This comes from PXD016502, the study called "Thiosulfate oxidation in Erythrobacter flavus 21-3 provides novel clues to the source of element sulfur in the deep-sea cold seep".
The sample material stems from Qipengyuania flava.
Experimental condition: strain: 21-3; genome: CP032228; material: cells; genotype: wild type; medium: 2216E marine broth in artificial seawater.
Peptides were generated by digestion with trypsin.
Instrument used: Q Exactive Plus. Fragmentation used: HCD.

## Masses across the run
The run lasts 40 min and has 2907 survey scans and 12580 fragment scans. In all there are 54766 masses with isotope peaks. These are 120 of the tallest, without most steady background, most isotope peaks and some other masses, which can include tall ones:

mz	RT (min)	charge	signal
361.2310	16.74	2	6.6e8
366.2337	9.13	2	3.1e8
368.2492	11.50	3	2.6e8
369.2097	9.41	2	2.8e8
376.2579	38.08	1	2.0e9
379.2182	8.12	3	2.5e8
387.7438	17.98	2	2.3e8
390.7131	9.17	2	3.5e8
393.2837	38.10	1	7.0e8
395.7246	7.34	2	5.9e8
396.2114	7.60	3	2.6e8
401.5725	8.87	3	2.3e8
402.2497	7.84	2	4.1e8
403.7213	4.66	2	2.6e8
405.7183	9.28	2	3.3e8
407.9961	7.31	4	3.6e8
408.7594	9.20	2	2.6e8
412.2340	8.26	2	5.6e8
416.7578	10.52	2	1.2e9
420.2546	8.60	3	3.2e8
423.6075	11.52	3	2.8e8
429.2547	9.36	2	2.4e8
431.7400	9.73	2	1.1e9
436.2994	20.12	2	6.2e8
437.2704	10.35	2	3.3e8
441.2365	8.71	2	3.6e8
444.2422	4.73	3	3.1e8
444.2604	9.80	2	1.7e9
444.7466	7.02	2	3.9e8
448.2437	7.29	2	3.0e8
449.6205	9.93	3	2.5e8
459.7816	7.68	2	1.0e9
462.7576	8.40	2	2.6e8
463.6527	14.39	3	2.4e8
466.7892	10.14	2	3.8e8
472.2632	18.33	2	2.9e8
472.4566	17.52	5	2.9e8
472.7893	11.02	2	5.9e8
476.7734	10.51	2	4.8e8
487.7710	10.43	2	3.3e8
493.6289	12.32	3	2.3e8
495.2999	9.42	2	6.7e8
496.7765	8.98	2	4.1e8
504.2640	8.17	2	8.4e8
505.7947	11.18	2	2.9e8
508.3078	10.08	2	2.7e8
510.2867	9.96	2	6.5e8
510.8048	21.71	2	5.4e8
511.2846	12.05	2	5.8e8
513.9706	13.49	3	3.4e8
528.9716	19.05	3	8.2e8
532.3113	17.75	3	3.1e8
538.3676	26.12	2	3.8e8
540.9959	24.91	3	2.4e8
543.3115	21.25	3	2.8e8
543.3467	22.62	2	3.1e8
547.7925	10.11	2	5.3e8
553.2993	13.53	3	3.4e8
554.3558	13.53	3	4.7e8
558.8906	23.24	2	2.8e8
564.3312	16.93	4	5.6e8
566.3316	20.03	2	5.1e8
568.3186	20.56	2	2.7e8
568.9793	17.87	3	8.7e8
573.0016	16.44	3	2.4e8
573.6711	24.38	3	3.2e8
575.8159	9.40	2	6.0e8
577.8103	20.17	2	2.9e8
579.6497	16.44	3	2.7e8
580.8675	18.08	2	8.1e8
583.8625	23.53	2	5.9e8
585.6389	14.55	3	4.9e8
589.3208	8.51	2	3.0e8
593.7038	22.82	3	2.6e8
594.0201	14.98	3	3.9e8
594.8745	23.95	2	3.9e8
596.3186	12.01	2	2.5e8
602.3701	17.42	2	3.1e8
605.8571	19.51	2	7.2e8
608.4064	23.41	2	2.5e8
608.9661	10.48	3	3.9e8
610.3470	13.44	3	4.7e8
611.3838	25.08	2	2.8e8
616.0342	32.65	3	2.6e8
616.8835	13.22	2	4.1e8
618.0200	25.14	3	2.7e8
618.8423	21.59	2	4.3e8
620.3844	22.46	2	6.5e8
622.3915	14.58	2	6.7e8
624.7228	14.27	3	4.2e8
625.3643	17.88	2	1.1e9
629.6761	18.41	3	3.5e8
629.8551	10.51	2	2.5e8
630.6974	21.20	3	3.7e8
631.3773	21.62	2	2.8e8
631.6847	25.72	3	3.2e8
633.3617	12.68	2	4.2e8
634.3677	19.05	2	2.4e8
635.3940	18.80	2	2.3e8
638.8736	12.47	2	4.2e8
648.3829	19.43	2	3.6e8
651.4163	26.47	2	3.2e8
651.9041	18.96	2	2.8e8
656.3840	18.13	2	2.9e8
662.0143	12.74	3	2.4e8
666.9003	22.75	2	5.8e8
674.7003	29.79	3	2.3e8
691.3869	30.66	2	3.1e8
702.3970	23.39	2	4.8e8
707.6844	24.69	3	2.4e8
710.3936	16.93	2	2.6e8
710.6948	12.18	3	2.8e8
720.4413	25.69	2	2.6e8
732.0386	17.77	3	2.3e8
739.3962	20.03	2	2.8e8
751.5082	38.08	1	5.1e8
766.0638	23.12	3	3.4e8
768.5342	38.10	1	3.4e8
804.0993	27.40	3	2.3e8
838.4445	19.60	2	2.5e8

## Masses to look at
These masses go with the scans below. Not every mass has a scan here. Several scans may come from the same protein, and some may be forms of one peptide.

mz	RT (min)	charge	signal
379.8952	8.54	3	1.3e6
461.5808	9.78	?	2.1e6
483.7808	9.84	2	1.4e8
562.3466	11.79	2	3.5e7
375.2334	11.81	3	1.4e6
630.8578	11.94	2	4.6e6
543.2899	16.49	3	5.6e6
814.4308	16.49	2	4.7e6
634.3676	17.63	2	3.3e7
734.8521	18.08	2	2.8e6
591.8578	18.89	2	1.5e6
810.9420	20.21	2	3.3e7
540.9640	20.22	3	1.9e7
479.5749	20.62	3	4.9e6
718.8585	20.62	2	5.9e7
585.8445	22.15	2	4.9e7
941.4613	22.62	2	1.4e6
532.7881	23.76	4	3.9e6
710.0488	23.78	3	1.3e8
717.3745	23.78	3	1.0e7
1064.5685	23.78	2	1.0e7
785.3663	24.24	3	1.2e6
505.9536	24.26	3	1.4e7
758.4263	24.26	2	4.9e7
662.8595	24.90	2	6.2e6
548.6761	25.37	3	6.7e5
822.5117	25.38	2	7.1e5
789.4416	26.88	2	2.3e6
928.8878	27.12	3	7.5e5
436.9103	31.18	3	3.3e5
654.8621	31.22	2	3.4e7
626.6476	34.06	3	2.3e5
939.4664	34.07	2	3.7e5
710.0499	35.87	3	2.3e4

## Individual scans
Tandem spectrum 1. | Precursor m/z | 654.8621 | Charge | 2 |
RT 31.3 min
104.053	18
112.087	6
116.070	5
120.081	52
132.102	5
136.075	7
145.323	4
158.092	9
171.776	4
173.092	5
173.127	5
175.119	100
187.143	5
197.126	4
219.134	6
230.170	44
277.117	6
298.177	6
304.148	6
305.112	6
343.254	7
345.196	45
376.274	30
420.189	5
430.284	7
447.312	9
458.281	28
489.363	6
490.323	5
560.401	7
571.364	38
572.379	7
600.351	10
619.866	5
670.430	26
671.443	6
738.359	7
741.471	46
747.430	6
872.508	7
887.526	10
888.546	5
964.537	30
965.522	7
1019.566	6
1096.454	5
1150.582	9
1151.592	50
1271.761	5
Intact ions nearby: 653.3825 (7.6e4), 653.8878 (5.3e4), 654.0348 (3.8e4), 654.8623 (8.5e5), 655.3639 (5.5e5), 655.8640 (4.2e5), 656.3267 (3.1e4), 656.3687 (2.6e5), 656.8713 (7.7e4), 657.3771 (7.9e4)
Proposed peptide: [+229.1629]-DLLVAMFDR (confident, 99%)
From: DNA mismatch repair protein MutT (D0Y83_12795, A0A5P6NDE7, Qipengyuania flava)
Peak identities: 175.119: y1+, 738.359: y6+, 964.537: y8+, 345.196: b1+, 458.281: b2+, 571.364: b3+, 670.430: b4+, 741.471: b5+, 872.508: b6+, 158.092: y1-NH3+, 420.189: y3-NH3+, 430.284: a2+, 104.053: Imm-M, 112.087: Imm-R-NH3, 120.081: Imm-F, 230.170: whole tag

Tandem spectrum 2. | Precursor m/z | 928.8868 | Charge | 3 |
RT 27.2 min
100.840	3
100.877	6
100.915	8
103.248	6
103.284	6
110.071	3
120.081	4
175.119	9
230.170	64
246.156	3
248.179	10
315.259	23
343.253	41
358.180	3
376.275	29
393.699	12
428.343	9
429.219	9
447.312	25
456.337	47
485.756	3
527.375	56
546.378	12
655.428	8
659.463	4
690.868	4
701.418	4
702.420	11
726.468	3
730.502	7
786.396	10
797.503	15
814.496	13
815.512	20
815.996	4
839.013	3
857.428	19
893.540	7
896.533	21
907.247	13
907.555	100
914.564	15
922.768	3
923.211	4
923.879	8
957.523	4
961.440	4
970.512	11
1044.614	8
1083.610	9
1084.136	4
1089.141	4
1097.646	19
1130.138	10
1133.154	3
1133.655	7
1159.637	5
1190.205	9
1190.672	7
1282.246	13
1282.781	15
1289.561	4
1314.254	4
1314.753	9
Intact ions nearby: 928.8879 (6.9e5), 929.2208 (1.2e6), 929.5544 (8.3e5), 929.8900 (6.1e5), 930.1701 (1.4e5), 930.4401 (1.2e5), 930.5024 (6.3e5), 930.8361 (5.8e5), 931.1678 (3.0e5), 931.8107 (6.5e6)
Proposed peptide: [+229.1629]-ILAPM[+15.9949]ADVVLK[+229.1629]DDQAALVAK[+229.1629] (confident, 99%)
From: DNA mismatch repair protein MutT (D0Y83_12795, A0A5P6NDE7, Qipengyuania flava)
Peak identities: 376.275: y1+, 447.312: y2+, 546.378: y3+, 659.463: y4+, 730.502: y5+, 1044.614: y8+, 1159.637: y9+, 914.564: y13++, 343.253: b1+, 456.337: b2+, 527.375: b3+, 957.523: b7+, 315.259: a1+, 428.343: a2+, 907.555: precursor-CH4SO+++, 923.211: precursor-NH3+++, 429.219: int(LAPM[+15.9949]), 230.170: whole tag

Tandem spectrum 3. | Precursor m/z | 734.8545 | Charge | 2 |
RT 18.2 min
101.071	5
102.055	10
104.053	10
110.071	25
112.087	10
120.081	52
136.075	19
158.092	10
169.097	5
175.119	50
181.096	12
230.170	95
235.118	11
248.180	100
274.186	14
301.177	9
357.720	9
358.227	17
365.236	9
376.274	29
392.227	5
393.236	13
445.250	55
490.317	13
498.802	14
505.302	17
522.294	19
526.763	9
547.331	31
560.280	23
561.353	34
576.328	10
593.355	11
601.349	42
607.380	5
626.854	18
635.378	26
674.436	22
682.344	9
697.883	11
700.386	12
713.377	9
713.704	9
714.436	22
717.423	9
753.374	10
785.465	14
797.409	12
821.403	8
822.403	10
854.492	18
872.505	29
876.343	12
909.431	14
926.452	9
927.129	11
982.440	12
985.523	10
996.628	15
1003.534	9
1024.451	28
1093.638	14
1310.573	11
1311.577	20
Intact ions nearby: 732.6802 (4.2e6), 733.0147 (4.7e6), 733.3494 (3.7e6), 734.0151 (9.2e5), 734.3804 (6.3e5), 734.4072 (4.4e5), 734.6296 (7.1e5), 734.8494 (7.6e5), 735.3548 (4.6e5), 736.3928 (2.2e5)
Proposed peptide: [+229.1629]-GAFAW[+31.9898]DDAAQR (fairly confident, 90%)
From: DNA mismatch repair protein MutT (D0Y83_12795, A0A5P6NDE7, Qipengyuania flava)
Peak identities: 175.119: y1+, 445.250: y4+, 560.280: y5+, 358.227: b2+, 505.302: b3+, 576.328: b4+, 909.431: b6+, 1024.451: b7+, 158.092: y1-NH3+, 876.343: y7-NH3+, 101.071: Imm-Q, 112.087: Imm-R-NH3, 120.081: Imm-F, 230.170: whole tag

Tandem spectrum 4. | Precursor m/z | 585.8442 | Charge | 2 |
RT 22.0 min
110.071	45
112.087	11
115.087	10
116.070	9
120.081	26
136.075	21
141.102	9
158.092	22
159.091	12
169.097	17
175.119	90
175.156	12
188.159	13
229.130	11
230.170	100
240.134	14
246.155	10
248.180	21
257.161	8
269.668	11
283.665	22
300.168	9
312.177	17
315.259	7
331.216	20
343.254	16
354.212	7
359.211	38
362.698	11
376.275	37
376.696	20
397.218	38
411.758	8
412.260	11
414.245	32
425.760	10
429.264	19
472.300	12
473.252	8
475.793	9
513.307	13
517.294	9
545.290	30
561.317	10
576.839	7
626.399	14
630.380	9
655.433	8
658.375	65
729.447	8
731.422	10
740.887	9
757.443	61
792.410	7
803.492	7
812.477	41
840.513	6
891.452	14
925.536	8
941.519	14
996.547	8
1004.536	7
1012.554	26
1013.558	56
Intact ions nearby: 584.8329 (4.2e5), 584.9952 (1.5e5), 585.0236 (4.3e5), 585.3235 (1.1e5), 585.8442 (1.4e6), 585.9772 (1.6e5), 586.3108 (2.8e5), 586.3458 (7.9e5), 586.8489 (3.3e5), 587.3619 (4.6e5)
Proposed peptide: [+229.1629]-EWLVPAAR (confident, 99%)
From: DNA mismatch repair protein MutT (D0Y83_12795, A0A5P6NDE7, Qipengyuania flava)
Peak identities: 175.119: y1+, 246.155: y2+, 414.245: y4+, 257.161: y5++, 626.399: y6+, 812.477: y7+, 359.211: b1+, 545.290: b2+, 658.375: b3+, 757.443: b4+, 925.536: b6+, 158.092: y1-NH3+, 229.130: y2-NH3+, 300.168: y3-NH3+, 397.218: y4-NH3+, 331.216: a1+, 517.294: a2+, 630.380: a3+, 729.447: a4+, 576.839: precursor-H2O++, 141.102: int(PA-CO), 169.097: int(PA), 240.134: int(PAA), 112.087: Imm-R-NH3, 159.091: Imm-W, 230.170: whole tag

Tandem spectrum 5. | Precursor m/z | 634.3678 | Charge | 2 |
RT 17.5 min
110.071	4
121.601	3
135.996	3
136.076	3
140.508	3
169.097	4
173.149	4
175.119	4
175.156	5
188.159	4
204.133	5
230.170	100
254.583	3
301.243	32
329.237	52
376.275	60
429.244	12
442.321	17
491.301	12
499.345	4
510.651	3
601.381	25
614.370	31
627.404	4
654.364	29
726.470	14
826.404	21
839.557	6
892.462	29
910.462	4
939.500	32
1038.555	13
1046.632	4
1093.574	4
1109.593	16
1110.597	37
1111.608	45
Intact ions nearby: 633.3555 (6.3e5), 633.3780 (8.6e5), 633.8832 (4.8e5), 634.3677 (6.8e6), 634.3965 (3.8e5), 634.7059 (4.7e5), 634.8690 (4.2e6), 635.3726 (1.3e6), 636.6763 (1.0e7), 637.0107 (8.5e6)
Proposed peptide: [+229.1629]-VIGDYDK[+229.1629] (confident, 99%)
From: TonB-dependent receptor (D0Y83_13910, A0A5P6NDV0, Qipengyuania flava)
Peak identities: 376.275: y1+, 491.301: y2+, 654.364: y3+, 826.404: y5+, 939.500: y6+, 329.237: b1+, 442.321: b2+, 499.345: b3+, 614.370: b4+, 892.462: b6+, 301.243: a1+, 136.076: Imm-Y, 230.170: whole tag

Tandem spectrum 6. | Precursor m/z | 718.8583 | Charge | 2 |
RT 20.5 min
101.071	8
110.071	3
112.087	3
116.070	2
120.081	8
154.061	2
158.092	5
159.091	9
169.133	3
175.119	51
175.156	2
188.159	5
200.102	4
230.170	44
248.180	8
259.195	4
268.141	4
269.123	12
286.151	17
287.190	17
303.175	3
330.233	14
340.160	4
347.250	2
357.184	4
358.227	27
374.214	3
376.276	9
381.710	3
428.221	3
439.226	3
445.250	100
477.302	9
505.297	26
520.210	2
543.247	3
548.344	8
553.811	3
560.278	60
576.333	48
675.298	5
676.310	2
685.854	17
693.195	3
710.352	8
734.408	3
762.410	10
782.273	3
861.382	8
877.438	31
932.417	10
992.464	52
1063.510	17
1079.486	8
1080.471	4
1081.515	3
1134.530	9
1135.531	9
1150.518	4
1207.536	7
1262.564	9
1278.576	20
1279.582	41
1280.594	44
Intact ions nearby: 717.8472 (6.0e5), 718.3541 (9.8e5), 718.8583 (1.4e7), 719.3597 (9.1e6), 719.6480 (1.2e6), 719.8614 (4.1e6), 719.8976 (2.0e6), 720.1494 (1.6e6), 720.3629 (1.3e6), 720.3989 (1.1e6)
Compared with scan 3, this peptide measures about 31.99 Da lighter. Shared peaks include that scan's b2+, b3+, b4+, y1+, y4+ and y5+. Shifted by that mass: that scan's b6+ to 877.438, b7+ to 992.464.
Proposed peptide: [+229.1629]-GAFAWDDAAQR (confident, 99%)
From: DNA mismatch repair protein MutT (D0Y83_12795, A0A5P6NDE7, Qipengyuania flava)
Peak identities: 175.119: y1+, 303.175: y2+, 374.214: y3+, 445.250: y4+, 560.278: y5+, 675.298: y6+, 861.382: y7+, 932.417: y8+, 1079.486: y9+, 1150.518: y10+, 287.190: b1+, 358.227: b2+, 505.297: b3+, 576.333: b4+, 762.410: b5+, 877.438: b6+, 992.464: b7+, 1063.510: b8+, 1134.530: b9+, 158.092: y1-NH3+, 286.151: y2-NH3+, 357.184: y3-NH3+, 428.221: y4-NH3+, 543.247: y5-NH3+, 259.195: a1+, 330.233: a2+, 477.302: a3+, 710.352: precursor-NH3++, 200.102: int(AQ), 101.071: Imm-Q, 112.087: Imm-R-NH3, 120.081: Imm-F, 159.091: Imm-W, 230.170: whole tag, 1135.531: b9+ 13C

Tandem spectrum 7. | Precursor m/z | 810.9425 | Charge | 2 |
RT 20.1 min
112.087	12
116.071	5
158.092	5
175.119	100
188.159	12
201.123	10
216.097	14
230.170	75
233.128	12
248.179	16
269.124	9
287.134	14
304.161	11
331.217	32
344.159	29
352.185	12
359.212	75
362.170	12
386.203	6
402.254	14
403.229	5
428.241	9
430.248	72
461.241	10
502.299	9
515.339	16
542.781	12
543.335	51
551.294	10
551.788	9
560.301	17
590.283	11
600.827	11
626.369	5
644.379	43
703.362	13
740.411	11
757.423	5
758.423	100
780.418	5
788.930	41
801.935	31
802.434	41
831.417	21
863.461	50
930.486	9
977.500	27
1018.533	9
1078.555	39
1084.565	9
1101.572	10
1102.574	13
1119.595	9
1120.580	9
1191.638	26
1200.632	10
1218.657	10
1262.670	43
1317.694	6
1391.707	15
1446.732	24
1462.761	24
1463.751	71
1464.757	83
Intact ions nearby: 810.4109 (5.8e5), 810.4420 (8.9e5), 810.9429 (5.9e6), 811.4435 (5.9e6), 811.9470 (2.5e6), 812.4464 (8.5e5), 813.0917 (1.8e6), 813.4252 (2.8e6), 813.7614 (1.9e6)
Proposed peptide: [+229.1629]-EALTNPYTVVER (confident, 99%)
From: DNA mismatch repair protein MutT (D0Y83_12795, A0A5P6NDE7, Qipengyuania flava)
Peak identities: 175.119: y1+, 304.161: y2+, 403.229: y3+, 502.299: y4+, 863.461: y7+, 977.500: y8+, 1078.555: y9+, 1191.638: y10+, 1262.670: y11+, 359.212: b1+, 430.248: b2+, 543.335: b3+, 644.379: b4+, 758.423: b5+, 1018.533: b7+, 1119.595: b8+, 1218.657: b9+, 158.092: y1-NH3+, 287.134: y2-NH3+, 386.203: y3-NH3+, 626.369: b4-H2O+, 740.411: b5-H2O+, 1101.572: b8-H2O+, 1102.574: b8-NH3+, 1200.632: b9-H2O+, 331.217: a1+, 402.254: a2+, 515.339: a3+, 801.935: precursor-H2O++, 802.434: precursor-NH3++, 201.123: int(TV), 216.097: int(TN), 344.159: int(PYT-H2O), 362.170: int(PYT), 461.241: int(PYTV), 112.087: Imm-R-NH3, 230.170: whole tag

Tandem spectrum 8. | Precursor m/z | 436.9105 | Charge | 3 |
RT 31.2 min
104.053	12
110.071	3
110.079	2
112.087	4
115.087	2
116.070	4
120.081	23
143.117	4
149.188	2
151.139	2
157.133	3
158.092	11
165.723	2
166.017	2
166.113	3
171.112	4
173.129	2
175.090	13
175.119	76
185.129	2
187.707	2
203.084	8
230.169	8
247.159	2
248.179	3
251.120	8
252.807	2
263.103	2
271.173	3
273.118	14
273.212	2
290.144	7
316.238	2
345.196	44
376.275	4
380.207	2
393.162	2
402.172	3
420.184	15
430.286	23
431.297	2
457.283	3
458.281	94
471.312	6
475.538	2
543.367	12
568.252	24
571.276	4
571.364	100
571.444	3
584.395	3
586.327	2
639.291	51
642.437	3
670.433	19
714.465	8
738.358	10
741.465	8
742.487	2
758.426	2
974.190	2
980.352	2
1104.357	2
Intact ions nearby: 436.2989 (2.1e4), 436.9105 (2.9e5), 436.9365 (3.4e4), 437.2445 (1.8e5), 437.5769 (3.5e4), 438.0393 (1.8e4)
Same neutral mass as scan 1, at another charge and at about the same time. The peaks in common include that scan's b1+, b2+, b3+, b4+, b5+, y1+ and y6+.
Proposed peptide: [+229.1629]-DLLVAMFDR (confident, 99%)
From: DNA mismatch repair protein MutT (D0Y83_12795, A0A5P6NDE7, Qipengyuania flava)
Peak identities: 175.119: y1+, 290.144: y2+, 568.252: y4+, 639.291: y5+, 738.358: y6+, 345.196: b1+, 458.281: b2+, 571.364: b3+, 670.433: b4+, 741.465: b5+, 158.092: y1-NH3+, 273.118: y2-NH3+, 420.184: y3-NH3+, 430.286: a2+, 543.367: a3+, 642.437: a4+, 143.117: int(VA-CO), 171.112: int(VA), 175.090: int(AM-CO), 203.084: int(AM), 263.103: int(FD), 104.053: Imm-M, 112.087: Imm-R-NH3, 120.081: Imm-F, 230.169: whole tag

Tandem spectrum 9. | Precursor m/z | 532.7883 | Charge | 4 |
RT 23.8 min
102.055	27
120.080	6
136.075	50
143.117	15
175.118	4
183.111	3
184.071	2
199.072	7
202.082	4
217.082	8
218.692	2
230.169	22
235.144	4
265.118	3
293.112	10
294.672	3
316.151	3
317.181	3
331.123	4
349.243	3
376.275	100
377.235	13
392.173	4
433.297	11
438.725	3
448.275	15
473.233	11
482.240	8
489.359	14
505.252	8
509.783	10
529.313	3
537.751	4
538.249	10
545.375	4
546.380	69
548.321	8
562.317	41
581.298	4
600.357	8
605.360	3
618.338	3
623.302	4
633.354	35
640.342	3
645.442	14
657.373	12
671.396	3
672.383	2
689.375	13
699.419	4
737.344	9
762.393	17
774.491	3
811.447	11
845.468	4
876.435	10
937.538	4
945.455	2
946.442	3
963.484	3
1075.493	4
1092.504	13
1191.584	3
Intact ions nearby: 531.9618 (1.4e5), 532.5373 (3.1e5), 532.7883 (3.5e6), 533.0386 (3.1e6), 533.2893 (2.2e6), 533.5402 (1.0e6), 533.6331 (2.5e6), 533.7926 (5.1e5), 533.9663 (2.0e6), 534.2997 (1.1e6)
Proposed peptide: [+229.1629]-FANAENSEVYEVGIK[+229.1629] (confident, 99%)
From: TonB-dependent receptor (D0Y83_13910, A0A5P6NDV0, Qipengyuania flava)
Peak identities: 376.275: y1+, 489.359: y2+, 546.380: y3+, 645.442: y4+, 774.491: y5+, 377.235: b1+, 448.275: b2+, 562.317: b3+, 633.354: b4+, 762.393: b5+, 876.435: b6+, 963.484: b7+, 1092.504: b8+, 1191.584: b9+, 618.338: y9-NH3++, 945.455: b7-H2O+, 946.442: b7-NH3+, 1075.493: b8-NH3+, 349.243: a1+, 605.360: a4+, 184.071: int(NS-H2O), 199.072: int(SE-H2O), 202.082: int(NS), 217.082: int(SE), 265.118: int(YE-CO), 293.112: int(YE), 316.151: int(SEV), 331.123: int(ENS), 102.055: Imm-E, 120.080: Imm-F, 136.075: Imm-Y, 230.169: whole tag

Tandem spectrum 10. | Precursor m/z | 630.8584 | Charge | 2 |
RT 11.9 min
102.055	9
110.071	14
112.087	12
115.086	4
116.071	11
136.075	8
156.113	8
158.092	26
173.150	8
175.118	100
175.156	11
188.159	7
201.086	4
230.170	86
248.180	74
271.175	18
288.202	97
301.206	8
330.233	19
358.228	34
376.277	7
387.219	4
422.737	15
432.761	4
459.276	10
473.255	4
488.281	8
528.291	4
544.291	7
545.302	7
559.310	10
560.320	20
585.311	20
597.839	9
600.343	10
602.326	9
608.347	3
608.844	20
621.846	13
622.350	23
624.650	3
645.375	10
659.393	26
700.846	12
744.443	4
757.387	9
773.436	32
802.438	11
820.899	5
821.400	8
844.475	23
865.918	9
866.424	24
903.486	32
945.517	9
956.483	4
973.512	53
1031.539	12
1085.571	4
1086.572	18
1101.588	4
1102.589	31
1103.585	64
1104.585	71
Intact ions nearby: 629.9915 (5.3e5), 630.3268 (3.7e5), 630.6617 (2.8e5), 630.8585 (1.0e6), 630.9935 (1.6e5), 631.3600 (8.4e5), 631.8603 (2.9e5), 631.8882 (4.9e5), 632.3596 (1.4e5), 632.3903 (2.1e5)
Proposed peptide: [+229.1629]-QTTVNAELR (confident, 99%)
From: DNA mismatch repair protein MutT (D0Y83_12795, A0A5P6NDE7, Qipengyuania flava)
Peak identities: 175.118: y1+, 288.202: y2+, 488.281: y4+, 602.326: y5+, 802.438: y7+, 903.486: y8+, 358.228: b1+, 459.276: b2+, 560.320: b3+, 659.393: b4+, 773.436: b5+, 844.475: b6+, 973.512: b7+, 158.092: y1-NH3+, 271.175: y2-NH3+, 956.483: b7-NH3+, 330.233: a1+, 945.517: a7+, 621.846: precursor-H2O++, 622.350: precursor-NH3++, 201.086: int(AE), 102.055: Imm-E, 112.087: Imm-R-NH3, 230.170: whole tag

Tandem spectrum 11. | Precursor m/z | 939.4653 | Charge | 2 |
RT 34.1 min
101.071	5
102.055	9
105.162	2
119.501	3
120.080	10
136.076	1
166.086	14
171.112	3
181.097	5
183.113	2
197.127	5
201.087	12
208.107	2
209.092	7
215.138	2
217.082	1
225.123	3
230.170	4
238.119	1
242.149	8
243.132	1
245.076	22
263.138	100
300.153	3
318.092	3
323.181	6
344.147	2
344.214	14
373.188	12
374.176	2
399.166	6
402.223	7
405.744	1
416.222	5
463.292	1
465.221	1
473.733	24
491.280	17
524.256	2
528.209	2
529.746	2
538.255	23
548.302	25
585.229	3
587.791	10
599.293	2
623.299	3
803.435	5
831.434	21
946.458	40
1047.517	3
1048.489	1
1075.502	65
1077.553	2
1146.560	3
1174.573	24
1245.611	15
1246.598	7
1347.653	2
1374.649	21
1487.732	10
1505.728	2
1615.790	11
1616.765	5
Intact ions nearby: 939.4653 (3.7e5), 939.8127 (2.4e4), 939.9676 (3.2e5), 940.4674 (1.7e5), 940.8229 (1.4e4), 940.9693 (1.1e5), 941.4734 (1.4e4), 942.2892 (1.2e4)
Proposed peptide: [+229.1629]-NFGPWDEVAELQPF (confident, 99%)
From: DNA mismatch repair protein MutT (D0Y83_12795, A0A5P6NDE7, Qipengyuania flava)
Peak identities: 166.086: y1+, 263.138: y2+, 803.435: y7+, 344.214: b1+, 491.280: b2+, 548.302: b3+, 831.434: b5+, 946.458: b6+, 1075.502: b7+, 1174.573: b8+, 1245.611: b9+, 1374.649: b10+, 1487.732: b11+, 1615.790: b12+, 373.188: y3-H2O+, 171.112: int(VA), 201.087: int(AE), 215.138: int(EL-CO), 217.082: int(DE-CO), 225.123: int(EL-H2O), 242.149: int(LQ), 243.132: int(EL), 245.076: int(DE), 300.153: int(EVA), 344.147: int(DEV), 399.166: int(PWD), 528.209: int(PWDE), 101.071: Imm-Q, 102.055: Imm-E, 120.080: Imm-F, 230.170: whole tag

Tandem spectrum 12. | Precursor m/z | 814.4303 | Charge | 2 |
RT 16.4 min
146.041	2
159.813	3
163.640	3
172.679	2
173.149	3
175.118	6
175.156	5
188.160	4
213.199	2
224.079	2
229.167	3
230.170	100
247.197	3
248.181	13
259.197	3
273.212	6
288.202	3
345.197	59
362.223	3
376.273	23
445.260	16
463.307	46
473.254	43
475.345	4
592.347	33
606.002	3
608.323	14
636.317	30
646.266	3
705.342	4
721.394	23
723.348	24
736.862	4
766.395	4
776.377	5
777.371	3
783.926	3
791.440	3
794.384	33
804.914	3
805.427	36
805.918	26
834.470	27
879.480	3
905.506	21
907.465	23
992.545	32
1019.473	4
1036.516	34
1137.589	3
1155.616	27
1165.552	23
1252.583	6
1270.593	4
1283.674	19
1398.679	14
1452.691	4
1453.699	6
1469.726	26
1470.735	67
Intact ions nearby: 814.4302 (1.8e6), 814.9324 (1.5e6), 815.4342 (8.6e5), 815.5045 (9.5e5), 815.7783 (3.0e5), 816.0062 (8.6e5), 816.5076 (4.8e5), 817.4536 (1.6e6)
Proposed peptide: [+229.1629]-DQYSALEESK[+229.1629] (confident, 99%)
From: DNA mismatch repair protein MutT (D0Y83_12795, A0A5P6NDE7, Qipengyuania flava)
Peak identities: 376.273: y1+, 463.307: y2+, 592.347: y3+, 721.394: y4+, 834.470: y5+, 905.506: y6+, 992.545: y7+, 1155.616: y8+, 1283.674: y9+, 345.197: b1+, 473.254: b2+, 636.317: b3+, 723.348: b4+, 794.384: b5+, 907.465: b6+, 1036.516: b7+, 1165.552: b8+, 1252.583: b9+, 1137.589: y8-H2O+, 705.342: b4-H2O+, 776.377: b5-H2O+, 777.371: b5-NH3+, 1019.473: b7-NH3+, 445.260: a2+, 608.323: a3+, 766.395: a5+, 805.427: precursor-H2O++, 805.918: precursor-NH3++, 230.170: whole tag

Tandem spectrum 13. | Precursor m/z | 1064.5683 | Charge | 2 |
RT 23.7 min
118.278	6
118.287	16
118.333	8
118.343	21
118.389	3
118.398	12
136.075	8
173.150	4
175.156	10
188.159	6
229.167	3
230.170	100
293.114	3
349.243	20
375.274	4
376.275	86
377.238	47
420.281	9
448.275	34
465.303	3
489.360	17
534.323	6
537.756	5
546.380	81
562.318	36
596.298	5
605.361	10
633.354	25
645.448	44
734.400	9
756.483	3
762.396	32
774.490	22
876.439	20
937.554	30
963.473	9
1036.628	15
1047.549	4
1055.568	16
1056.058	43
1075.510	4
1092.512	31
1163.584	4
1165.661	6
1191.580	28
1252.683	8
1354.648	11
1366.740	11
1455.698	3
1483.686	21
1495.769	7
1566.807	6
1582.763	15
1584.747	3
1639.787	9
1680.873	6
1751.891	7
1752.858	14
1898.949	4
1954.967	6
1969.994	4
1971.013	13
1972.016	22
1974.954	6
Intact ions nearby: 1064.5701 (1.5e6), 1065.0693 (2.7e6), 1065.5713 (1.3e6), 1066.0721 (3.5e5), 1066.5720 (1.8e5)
Same neutral mass as scan 9, in a different charge state and at about the same time. Recurring here: scan 9's b7+, b8+, b9+, y1+, y2+, y3+, y4+ and y5+.
Proposed peptide: [+229.1629]-FANAENSEVYEVGIK[+229.1629] (confident, 99%)
From: TonB-dependent receptor (D0Y83_13910, A0A5P6NDV0, Qipengyuania flava)
Peak identities: 376.275: y1+, 489.360: y2+, 546.380: y3+, 645.448: y4+, 774.490: y5+, 937.554: y6+, 1036.628: y7+, 1165.661: y8+, 1366.740: y10+, 1495.769: y11+, 1566.807: y12+, 1680.873: y13+, 1751.891: y14+, 377.238: b1+, 448.275: b2+, 562.318: b3+, 633.354: b4+, 762.396: b5+, 876.439: b6+, 963.473: b7+, 1092.512: b8+, 1191.580: b9+, 1354.648: b10+, 1483.686: b11+, 1582.763: b12+, 1639.787: b13+, 1752.858: b14+, 756.483: y5-H2O+, 349.243: a1+, 420.281: a2+, 534.323: a3+, 605.361: a4+, 734.400: a5+, 1163.584: a9+, 1455.698: a11+, 1055.568: precursor-H2O++, 1056.058: precursor-NH3++, 293.114: int(YE), 136.075: Imm-Y, 230.170: whole tag

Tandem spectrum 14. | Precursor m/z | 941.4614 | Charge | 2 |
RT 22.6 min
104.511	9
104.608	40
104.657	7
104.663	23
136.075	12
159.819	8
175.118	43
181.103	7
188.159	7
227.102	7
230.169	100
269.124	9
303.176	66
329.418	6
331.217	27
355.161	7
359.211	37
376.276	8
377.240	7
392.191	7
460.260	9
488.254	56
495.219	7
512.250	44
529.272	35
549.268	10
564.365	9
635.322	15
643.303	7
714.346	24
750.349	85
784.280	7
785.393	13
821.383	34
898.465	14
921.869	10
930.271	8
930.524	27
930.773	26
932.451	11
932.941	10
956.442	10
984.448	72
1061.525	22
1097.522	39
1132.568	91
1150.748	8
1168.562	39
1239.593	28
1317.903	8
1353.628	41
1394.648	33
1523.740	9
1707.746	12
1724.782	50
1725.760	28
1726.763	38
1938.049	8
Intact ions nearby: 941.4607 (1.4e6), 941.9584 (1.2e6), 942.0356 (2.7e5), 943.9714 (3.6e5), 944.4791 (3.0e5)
Proposed peptide: [+229.1629]-EEFDAYLAANPEQR (confident, 99%)
From: DNA mismatch repair protein MutT (D0Y83_12795, A0A5P6NDE7, Qipengyuania flava)
Peak identities: 175.118: y1+, 303.176: y2+, 529.272: y4+, 643.303: y5+, 714.346: y6+, 785.393: y7+, 898.465: y8+, 1061.525: y9+, 1132.568: y10+, 1394.648: y12+, 1523.740: y13+, 359.211: b1+, 488.254: b2+, 635.322: b3+, 750.349: b4+, 821.383: b5+, 984.448: b6+, 1097.522: b7+, 1168.562: b8+, 1239.593: b9+, 1353.628: b10+, 512.250: y4-NH3+, 331.217: a1+, 460.260: a2+, 932.451: precursor-H2O++, 932.941: precursor-NH3++, 227.102: int(PE), 355.161: int(PEQ), 136.075: Imm-Y, 230.169: whole tag

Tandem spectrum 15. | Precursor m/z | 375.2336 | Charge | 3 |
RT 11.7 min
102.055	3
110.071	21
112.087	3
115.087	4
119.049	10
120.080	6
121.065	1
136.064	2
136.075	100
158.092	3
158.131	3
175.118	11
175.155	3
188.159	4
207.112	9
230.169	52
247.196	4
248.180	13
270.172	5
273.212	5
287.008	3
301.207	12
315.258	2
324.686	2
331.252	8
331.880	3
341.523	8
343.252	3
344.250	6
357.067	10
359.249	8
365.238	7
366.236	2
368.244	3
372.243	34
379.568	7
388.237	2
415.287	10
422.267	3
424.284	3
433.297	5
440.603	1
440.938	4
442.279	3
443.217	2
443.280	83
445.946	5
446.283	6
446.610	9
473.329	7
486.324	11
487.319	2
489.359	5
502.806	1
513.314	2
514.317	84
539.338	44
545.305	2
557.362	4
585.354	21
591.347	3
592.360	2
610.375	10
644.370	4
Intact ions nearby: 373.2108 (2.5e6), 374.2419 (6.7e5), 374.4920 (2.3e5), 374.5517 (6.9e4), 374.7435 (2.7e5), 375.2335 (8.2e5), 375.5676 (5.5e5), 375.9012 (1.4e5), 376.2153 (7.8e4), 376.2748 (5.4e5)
Proposed peptide: [+229.1629]-AAAAAYK[+229.1629] (fairly confident, 95%)
From: TonB-dependent receptor (D0Y83_13910, A0A5P6NDV0, Qipengyuania flava)
Peak identities: 539.338: y2+, 270.172: y2++, 610.375: y3+, 301.207: b1+, 372.243: b2+, 443.280: b3+, 514.317: b4+, 585.354: b5+, 359.249: y1-NH3+, 592.360: y3-H2O+, 273.212: a1+, 344.250: a2+, 415.287: a3+, 486.324: a4+, 557.362: a5+, 136.075: Imm-Y, 230.169: whole tag

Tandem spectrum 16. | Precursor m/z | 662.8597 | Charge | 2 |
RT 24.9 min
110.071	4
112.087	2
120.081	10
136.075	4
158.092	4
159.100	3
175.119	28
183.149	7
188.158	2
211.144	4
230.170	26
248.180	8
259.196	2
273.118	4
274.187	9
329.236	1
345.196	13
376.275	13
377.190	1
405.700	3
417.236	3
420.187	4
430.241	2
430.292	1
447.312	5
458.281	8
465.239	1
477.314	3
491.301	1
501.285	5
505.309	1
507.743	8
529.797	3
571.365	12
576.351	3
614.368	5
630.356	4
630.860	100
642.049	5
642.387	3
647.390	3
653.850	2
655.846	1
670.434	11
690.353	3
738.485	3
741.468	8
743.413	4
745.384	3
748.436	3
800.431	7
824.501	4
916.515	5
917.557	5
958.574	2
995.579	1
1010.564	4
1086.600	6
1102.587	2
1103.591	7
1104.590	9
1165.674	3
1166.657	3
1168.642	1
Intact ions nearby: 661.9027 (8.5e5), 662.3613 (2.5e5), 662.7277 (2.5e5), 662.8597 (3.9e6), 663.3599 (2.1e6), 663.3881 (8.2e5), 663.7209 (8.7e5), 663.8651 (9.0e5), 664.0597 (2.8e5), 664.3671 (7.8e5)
Against scan 8, the neutral mass is about 16.00 Da heavier. Recurring here: that scan's b1+, b2+, b3+, b4+, b5+ and y1+.
Proposed peptide: [+229.1629]-DLLVAM[+15.9949]FDR (confident, 99%)
From: DNA mismatch repair protein MutT (D0Y83_12795, A0A5P6NDE7, Qipengyuania flava)
Peak identities: 175.119: y1+, 345.196: b1+, 458.281: b2+, 571.365: b3+, 670.434: b4+, 741.468: b5+, 158.092: y1-NH3+, 273.118: y2-NH3+, 420.187: y3-NH3+, 690.353: y6-CH4SO+, 824.501: b6-CH4SO+, 1086.600: b8-CH4SO+, 630.860: precursor-CH4SO++, 653.850: precursor-H2O++, 112.087: Imm-R-NH3, 120.081: Imm-F, 230.170: whole tag

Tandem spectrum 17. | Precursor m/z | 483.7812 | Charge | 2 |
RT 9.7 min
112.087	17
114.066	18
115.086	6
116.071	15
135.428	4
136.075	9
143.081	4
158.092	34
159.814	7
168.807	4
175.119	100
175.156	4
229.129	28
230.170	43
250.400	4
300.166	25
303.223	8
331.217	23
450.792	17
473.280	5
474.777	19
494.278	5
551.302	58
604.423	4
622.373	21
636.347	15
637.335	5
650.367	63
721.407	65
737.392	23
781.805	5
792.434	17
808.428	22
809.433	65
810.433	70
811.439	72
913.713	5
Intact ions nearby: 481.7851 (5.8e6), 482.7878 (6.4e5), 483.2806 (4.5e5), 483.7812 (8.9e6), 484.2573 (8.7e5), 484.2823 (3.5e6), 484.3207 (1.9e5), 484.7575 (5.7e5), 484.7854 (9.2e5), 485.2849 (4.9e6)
Proposed peptide: [+229.1629]-TYGVAAR (confident, 99%)
From: TonB-dependent receptor (D0Y83_13910, A0A5P6NDV0, Qipengyuania flava)
Peak identities: 175.119: y1+, 473.280: y5+, 636.347: y6+, 331.217: b1+, 494.278: b2+, 551.302: b3+, 650.367: b4+, 721.407: b5+, 792.434: b6+, 158.092: y1-NH3+, 229.129: y2-NH3+, 300.166: y3-NH3+, 303.223: a1+, 622.373: a4+, 474.777: precursor-H2O++, 115.086: int(AA-CO), 143.081: int(AA), 112.087: Imm-R-NH3, 136.075: Imm-Y, 230.170: whole tag

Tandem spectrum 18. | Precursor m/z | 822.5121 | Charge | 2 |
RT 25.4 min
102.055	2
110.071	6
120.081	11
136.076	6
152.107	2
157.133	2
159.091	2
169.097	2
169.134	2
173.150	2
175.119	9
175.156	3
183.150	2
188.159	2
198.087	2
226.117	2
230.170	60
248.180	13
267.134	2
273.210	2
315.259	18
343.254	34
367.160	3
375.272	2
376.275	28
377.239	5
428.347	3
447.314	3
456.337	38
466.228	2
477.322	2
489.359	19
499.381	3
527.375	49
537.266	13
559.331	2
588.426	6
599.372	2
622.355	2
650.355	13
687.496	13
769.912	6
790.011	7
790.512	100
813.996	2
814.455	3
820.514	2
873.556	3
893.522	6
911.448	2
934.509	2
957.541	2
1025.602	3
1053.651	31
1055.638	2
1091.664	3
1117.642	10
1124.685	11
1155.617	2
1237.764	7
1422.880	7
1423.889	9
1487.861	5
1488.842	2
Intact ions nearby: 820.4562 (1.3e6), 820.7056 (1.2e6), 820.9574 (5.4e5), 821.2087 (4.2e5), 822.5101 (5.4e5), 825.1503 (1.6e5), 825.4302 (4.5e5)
Relative to scan 2, this peptide measures about 1140.63 Da lighter. Shared peaks include that scan's b1+, b2+, b3+ and y1+.
Proposed peptide: [+229.1629]-ILAPM[+15.9949]ADVVLK[+229.1629] (confident, 99%)
From: DNA mismatch repair protein MutT (D0Y83_12795, A0A5P6NDE7, Qipengyuania flava)
Peak identities: 376.275: y1+, 489.359: y2+, 588.426: y3+, 687.496: y4+, 873.556: y6+, 1117.642: y8+, 559.331: y8++, 343.254: b1+, 456.337: b2+, 527.375: b3+, 1053.651: y8-CH4SO+, 1124.685: y9-CH4SO+, 1237.764: y10-CH4SO+, 893.522: b7-CH4SO+, 1091.664: b9-CH4SO+, 315.259: a1+, 428.347: a2+, 499.381: a3+, 790.512: precursor-CH4SO++, 813.996: precursor-NH3++, 230.170: whole tag

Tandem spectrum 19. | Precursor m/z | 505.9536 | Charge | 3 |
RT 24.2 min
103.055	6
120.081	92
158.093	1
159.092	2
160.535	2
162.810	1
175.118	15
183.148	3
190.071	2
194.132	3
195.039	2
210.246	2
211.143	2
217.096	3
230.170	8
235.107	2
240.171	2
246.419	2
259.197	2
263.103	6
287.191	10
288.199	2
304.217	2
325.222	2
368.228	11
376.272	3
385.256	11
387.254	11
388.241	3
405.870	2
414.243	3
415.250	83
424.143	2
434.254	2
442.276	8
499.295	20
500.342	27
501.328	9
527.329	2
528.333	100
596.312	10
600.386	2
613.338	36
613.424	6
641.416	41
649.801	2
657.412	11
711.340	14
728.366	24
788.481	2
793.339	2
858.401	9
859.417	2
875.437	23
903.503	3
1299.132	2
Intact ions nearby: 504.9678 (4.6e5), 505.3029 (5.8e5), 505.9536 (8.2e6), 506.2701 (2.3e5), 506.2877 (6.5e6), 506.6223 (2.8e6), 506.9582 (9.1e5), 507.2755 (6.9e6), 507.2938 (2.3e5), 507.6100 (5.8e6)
Proposed peptide: [+229.1629]-GQLLFDNGGPLR (confident, 99%)
From: TonB-dependent receptor (D0Y83_13910, A0A5P6NDV0, Qipengyuania flava)
Peak identities: 175.118: y1+, 288.199: y2+, 385.256: y3+, 442.276: y4+, 499.295: y5+, 613.338: y6+, 728.366: y7+, 875.437: y8+, 287.191: b1+, 415.250: b2+, 528.333: b3+, 641.416: b4+, 788.481: b5+, 903.503: b6+, 158.093: y1-NH3+, 368.228: y3-NH3+, 596.312: y6-NH3+, 711.340: y7-NH3+, 858.401: y8-NH3+, 259.197: a1+, 387.254: a2+, 500.342: a3+, 613.424: a4+, 183.148: int(PL-CO), 211.143: int(PL), 235.107: int(FD-CO), 263.103: int(FD), 120.081: Imm-F, 230.170: whole tag

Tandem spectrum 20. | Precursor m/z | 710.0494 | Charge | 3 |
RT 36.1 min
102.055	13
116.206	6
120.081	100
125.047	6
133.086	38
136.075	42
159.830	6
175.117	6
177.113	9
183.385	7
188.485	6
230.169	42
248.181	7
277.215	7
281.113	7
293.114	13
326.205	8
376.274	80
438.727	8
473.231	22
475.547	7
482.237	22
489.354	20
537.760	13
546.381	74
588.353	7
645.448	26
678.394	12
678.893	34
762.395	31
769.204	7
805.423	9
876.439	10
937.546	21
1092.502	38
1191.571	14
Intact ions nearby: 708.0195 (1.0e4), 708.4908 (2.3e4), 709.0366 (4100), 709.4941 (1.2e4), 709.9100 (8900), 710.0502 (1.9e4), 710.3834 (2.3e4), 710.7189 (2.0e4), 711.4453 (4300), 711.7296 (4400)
Same neutral mass as scan 9, at another charge, but 12 min later. Recurring here: scan 9's b5+, b6+, b8+, b9+, y1+, y2+, y3+ and y4+.
Proposed peptide: [+229.1629]-FANAENSEVYEVGIK[+229.1629] (confident, 99%)
From: TonB-dependent receptor (D0Y83_13910, A0A5P6NDV0, Qipengyuania flava)
Peak identities: 376.274: y1+, 489.354: y2+, 546.381: y3+, 645.448: y4+, 937.546: y6+, 762.395: b5+, 876.439: b6+, 1092.502: b8+, 1191.571: b9+, 293.114: int(YE), 102.055: Imm-E, 120.081: Imm-F, 136.075: Imm-Y, 230.169: whole tag

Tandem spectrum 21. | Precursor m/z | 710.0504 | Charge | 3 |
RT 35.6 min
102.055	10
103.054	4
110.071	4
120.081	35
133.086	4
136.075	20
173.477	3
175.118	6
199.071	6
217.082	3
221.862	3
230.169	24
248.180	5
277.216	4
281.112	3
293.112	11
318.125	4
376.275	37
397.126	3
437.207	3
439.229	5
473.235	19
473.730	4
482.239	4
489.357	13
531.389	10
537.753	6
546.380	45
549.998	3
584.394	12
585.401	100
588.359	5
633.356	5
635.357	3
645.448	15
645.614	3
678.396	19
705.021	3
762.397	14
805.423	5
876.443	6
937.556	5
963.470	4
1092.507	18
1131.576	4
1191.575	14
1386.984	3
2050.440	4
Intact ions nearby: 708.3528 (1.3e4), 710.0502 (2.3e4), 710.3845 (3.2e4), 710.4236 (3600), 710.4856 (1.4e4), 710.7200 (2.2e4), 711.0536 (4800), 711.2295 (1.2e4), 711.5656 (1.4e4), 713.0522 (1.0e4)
Same precursor as scan 20. Shared peaks include scan 20's b6+, b8+, b9+, y1+, y2+, y3+, y4+ and y6+.
Proposed peptide: [+229.1629]-FANAENSEVYEVGIK[+229.1629] (confident, 99%)
From: TonB-dependent receptor (D0Y83_13910, A0A5P6NDV0, Qipengyuania flava)
Peak identities: 376.275: y1+, 489.357: y2+, 546.380: y3+, 645.448: y4+, 937.556: y6+, 633.356: b4+, 762.397: b5+, 876.443: b6+, 963.470: b7+, 1092.507: b8+, 1191.575: b9+, 199.071: int(SE-H2O), 217.082: int(SE), 293.112: int(YE), 102.055: Imm-E, 120.081: Imm-F, 136.075: Imm-Y, 230.169: whole tag

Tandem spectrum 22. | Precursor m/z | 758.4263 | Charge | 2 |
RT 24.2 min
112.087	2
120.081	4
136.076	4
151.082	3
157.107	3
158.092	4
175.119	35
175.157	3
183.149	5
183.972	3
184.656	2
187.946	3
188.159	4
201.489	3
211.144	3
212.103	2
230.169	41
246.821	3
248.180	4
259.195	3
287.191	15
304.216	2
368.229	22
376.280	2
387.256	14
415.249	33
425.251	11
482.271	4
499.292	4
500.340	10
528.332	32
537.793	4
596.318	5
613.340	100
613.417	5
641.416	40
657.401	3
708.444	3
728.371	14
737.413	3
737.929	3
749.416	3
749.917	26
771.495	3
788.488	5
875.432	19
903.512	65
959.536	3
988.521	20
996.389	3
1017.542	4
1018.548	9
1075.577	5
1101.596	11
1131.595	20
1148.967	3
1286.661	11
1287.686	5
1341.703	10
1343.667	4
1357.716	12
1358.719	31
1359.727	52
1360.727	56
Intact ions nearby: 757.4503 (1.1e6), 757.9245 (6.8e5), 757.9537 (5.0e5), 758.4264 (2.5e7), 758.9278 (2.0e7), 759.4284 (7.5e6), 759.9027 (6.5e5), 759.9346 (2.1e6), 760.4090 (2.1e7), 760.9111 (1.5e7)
The same neutral mass as scan 19, in a different charge state and at about the same time. The peaks in common include that scan's b4+, b5+, b6+, y1+, y5+, y6+, y7+ and y8+.
Proposed peptide: [+229.1629]-GQLLFDNGGPLR (confident, 99%)
From: TonB-dependent receptor (D0Y83_13910, A0A5P6NDV0, Qipengyuania flava)
Peak identities: 175.119: y1+, 499.292: y5+, 613.340: y6+, 728.371: y7+, 875.432: y8+, 988.521: y9+, 1101.596: y10+, 287.191: b1+, 415.249: b2+, 528.332: b3+, 641.416: b4+, 788.488: b5+, 903.512: b6+, 1017.542: b7+, 1131.595: b9+, 157.107: y1-H2O+, 158.092: y1-NH3+, 368.229: y3-NH3+, 425.251: y4-NH3+, 482.271: y5-NH3+, 596.318: y6-NH3+, 259.195: a1+, 387.256: a2+, 500.340: a3+, 613.417: a4+, 749.416: precursor-H2O++, 749.917: precursor-NH3++, 183.149: int(PL-CO), 211.144: int(PL), 212.103: int(GGP), 112.087: Imm-R-NH3, 120.081: Imm-F, 230.169: whole tag

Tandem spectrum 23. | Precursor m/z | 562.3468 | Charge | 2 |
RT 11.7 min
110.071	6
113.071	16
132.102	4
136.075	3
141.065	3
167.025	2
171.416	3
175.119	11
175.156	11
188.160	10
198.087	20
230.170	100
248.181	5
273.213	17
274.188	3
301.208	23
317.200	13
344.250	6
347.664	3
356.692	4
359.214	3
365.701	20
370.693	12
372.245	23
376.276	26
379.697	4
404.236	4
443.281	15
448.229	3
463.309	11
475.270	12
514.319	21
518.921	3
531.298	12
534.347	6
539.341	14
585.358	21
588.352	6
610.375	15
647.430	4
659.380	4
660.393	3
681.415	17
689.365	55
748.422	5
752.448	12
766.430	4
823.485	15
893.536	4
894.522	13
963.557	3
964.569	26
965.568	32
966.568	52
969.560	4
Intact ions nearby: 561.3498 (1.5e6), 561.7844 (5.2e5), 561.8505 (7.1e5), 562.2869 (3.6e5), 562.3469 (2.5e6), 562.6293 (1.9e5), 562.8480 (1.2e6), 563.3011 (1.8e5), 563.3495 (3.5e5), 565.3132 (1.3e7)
The same neutral mass as scan 15, in a different charge state and at about the same time. Shared peaks include scan 15's b1+, b2+, b3+, b4+, b5+, y2+ and y3+.
Proposed peptide: [+229.1629]-AAAAAYK[+229.1629] (confident, 99%)
From: TonB-dependent receptor (D0Y83_13910, A0A5P6NDV0, Qipengyuania flava)
Peak identities: 376.276: y1+, 539.341: y2+, 610.375: y3+, 681.415: y4+, 752.448: y5+, 823.485: y6+, 301.208: b1+, 372.245: b2+, 443.281: b3+, 514.319: b4+, 585.358: b5+, 748.422: b6+, 273.213: a1+, 344.250: a2+, 136.075: Imm-Y, 230.170: whole tag

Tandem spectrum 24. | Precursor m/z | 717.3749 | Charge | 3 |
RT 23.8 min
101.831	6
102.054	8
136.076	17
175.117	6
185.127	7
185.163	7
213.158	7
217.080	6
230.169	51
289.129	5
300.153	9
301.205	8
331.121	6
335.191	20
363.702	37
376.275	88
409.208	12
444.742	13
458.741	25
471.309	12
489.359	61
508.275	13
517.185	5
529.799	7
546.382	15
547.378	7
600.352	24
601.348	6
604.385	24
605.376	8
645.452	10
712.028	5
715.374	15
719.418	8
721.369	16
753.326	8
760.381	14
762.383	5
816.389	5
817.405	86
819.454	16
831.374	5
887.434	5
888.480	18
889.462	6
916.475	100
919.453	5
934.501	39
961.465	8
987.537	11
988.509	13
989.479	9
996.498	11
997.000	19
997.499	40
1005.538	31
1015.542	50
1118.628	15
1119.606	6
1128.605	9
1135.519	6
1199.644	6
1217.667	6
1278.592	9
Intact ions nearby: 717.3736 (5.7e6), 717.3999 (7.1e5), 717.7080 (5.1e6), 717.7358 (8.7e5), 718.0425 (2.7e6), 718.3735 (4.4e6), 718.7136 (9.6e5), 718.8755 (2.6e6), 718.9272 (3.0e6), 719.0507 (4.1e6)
Proposed peptide: [+229.1629]-FANAENSEVYEVGIK[+229.1629] with a sodium ion in place of a proton (+21.982 Da) (unlocalised) (tentative, 40%)
From: TonB-dependent receptor (D0Y83_13910, A0A5P6NDV0, Qipengyuania flava), if the peptide is right
Peak identities: 376.275: y1+, 489.359: y2+, 546.382: y3+, 645.452: y4+, 887.434: y14++, 762.383: b5+, 102.054: Imm-E, 136.076: Imm-Y, 230.169: whole tag

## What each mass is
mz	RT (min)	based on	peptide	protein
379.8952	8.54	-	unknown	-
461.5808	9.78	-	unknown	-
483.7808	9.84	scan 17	[+229.1629]-TYGVAAR	TonB-dependent receptor (A0A5P6NDV0)
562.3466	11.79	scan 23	[+229.1629]-AAAAAYK[+229.1629]	TonB-dependent receptor (A0A5P6NDV0)
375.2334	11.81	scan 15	[+229.1629]-AAAAAYK[+229.1629]	TonB-dependent receptor (A0A5P6NDV0)
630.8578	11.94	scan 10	[+229.1629]-QTTVNAELR	DNA mismatch repair protein MutT (A0A5P6NDE7)
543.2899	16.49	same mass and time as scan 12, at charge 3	[+229.1629]-DQYSALEESK[+229.1629]	DNA mismatch repair protein MutT (A0A5P6NDE7)
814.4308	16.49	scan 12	[+229.1629]-DQYSALEESK[+229.1629]	DNA mismatch repair protein MutT (A0A5P6NDE7)
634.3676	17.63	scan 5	[+229.1629]-VIGDYDK[+229.1629]	TonB-dependent receptor (A0A5P6NDV0)
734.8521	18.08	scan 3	[+229.1629]-GAFAW[+31.9898]DDAAQR	DNA mismatch repair protein MutT (A0A5P6NDE7)
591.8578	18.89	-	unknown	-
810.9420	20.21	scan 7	[+229.1629]-EALTNPYTVVER	DNA mismatch repair protein MutT (A0A5P6NDE7)
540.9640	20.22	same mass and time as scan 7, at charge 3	[+229.1629]-EALTNPYTVVER	DNA mismatch repair protein MutT (A0A5P6NDE7)
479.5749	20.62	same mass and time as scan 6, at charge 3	[+229.1629]-GAFAWDDAAQR	DNA mismatch repair protein MutT (A0A5P6NDE7)
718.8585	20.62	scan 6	[+229.1629]-GAFAWDDAAQR	DNA mismatch repair protein MutT (A0A5P6NDE7)
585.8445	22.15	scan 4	[+229.1629]-EWLVPAAR	DNA mismatch repair protein MutT (A0A5P6NDE7)
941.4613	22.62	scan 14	[+229.1629]-EEFDAYLAANPEQR	DNA mismatch repair protein MutT (A0A5P6NDE7)
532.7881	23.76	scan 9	[+229.1629]-FANAENSEVYEVGIK[+229.1629]	TonB-dependent receptor (A0A5P6NDV0)
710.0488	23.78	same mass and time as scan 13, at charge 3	[+229.1629]-FANAENSEVYEVGIK[+229.1629]	TonB-dependent receptor (A0A5P6NDV0)
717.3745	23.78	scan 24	[+229.1629]-FANAENSEVYEVGIK[+229.1629], carrying a sodium ion in place of a proton (+21.982 Da) at an undetermined site (only a guess)	TonB-dependent receptor (A0A5P6NDV0), if the peptide is right
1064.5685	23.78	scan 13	[+229.1629]-FANAENSEVYEVGIK[+229.1629]	TonB-dependent receptor (A0A5P6NDV0)
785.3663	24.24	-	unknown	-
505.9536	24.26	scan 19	[+229.1629]-GQLLFDNGGPLR	TonB-dependent receptor (A0A5P6NDV0)
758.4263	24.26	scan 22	[+229.1629]-GQLLFDNGGPLR	TonB-dependent receptor (A0A5P6NDV0)
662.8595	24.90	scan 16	[+229.1629]-DLLVAM[+15.9949]FDR	DNA mismatch repair protein MutT (A0A5P6NDE7)
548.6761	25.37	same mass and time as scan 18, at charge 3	[+229.1629]-ILAPM[+15.9949]ADVVLK[+229.1629]	DNA mismatch repair protein MutT (A0A5P6NDE7)
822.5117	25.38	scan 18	[+229.1629]-ILAPM[+15.9949]ADVVLK[+229.1629]	DNA mismatch repair protein MutT (A0A5P6NDE7)
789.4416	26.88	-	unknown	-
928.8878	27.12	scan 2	[+229.1629]-ILAPM[+15.9949]ADVVLK[+229.1629]DDQAALVAK[+229.1629]	DNA mismatch repair protein MutT (A0A5P6NDE7)
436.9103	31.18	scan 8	[+229.1629]-DLLVAMFDR	DNA mismatch repair protein MutT (A0A5P6NDE7)
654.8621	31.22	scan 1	[+229.1629]-DLLVAMFDR	DNA mismatch repair protein MutT (A0A5P6NDE7)
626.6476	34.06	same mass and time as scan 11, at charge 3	[+229.1629]-NFGPWDEVAELQPF	DNA mismatch repair protein MutT (A0A5P6NDE7)
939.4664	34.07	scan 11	[+229.1629]-NFGPWDEVAELQPF	DNA mismatch repair protein MutT (A0A5P6NDE7)
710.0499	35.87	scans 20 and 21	[+229.1629]-FANAENSEVYEVGIK[+229.1629]	TonB-dependent receptor (A0A5P6NDV0)

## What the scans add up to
- Scans 1, 2, 3, 4, 6, 7, 8, 10, 11, 12, 14, 16 and 18: 10 peptides of DNA mismatch repair protein MutT (D0Y83_12795, A0A5P6NDE7, Qipengyuania flava). These scans cover residues 108-130, 150-175, 191-198, 361-380, 407-425 and 486-496 of its 563 residues.
- Scans 5, 9, 13, 15, 17, 19, 20, 21, 22 and 23: 5 peptides of TonB-dependent receptor (D0Y83_13910, A0A5P6NDV0, Qipengyuania flava). These scans cover residues 247-258, 261-267, 666-680, 827-833 and 888-894 of its 897 residues. Scan 24 may belong here too.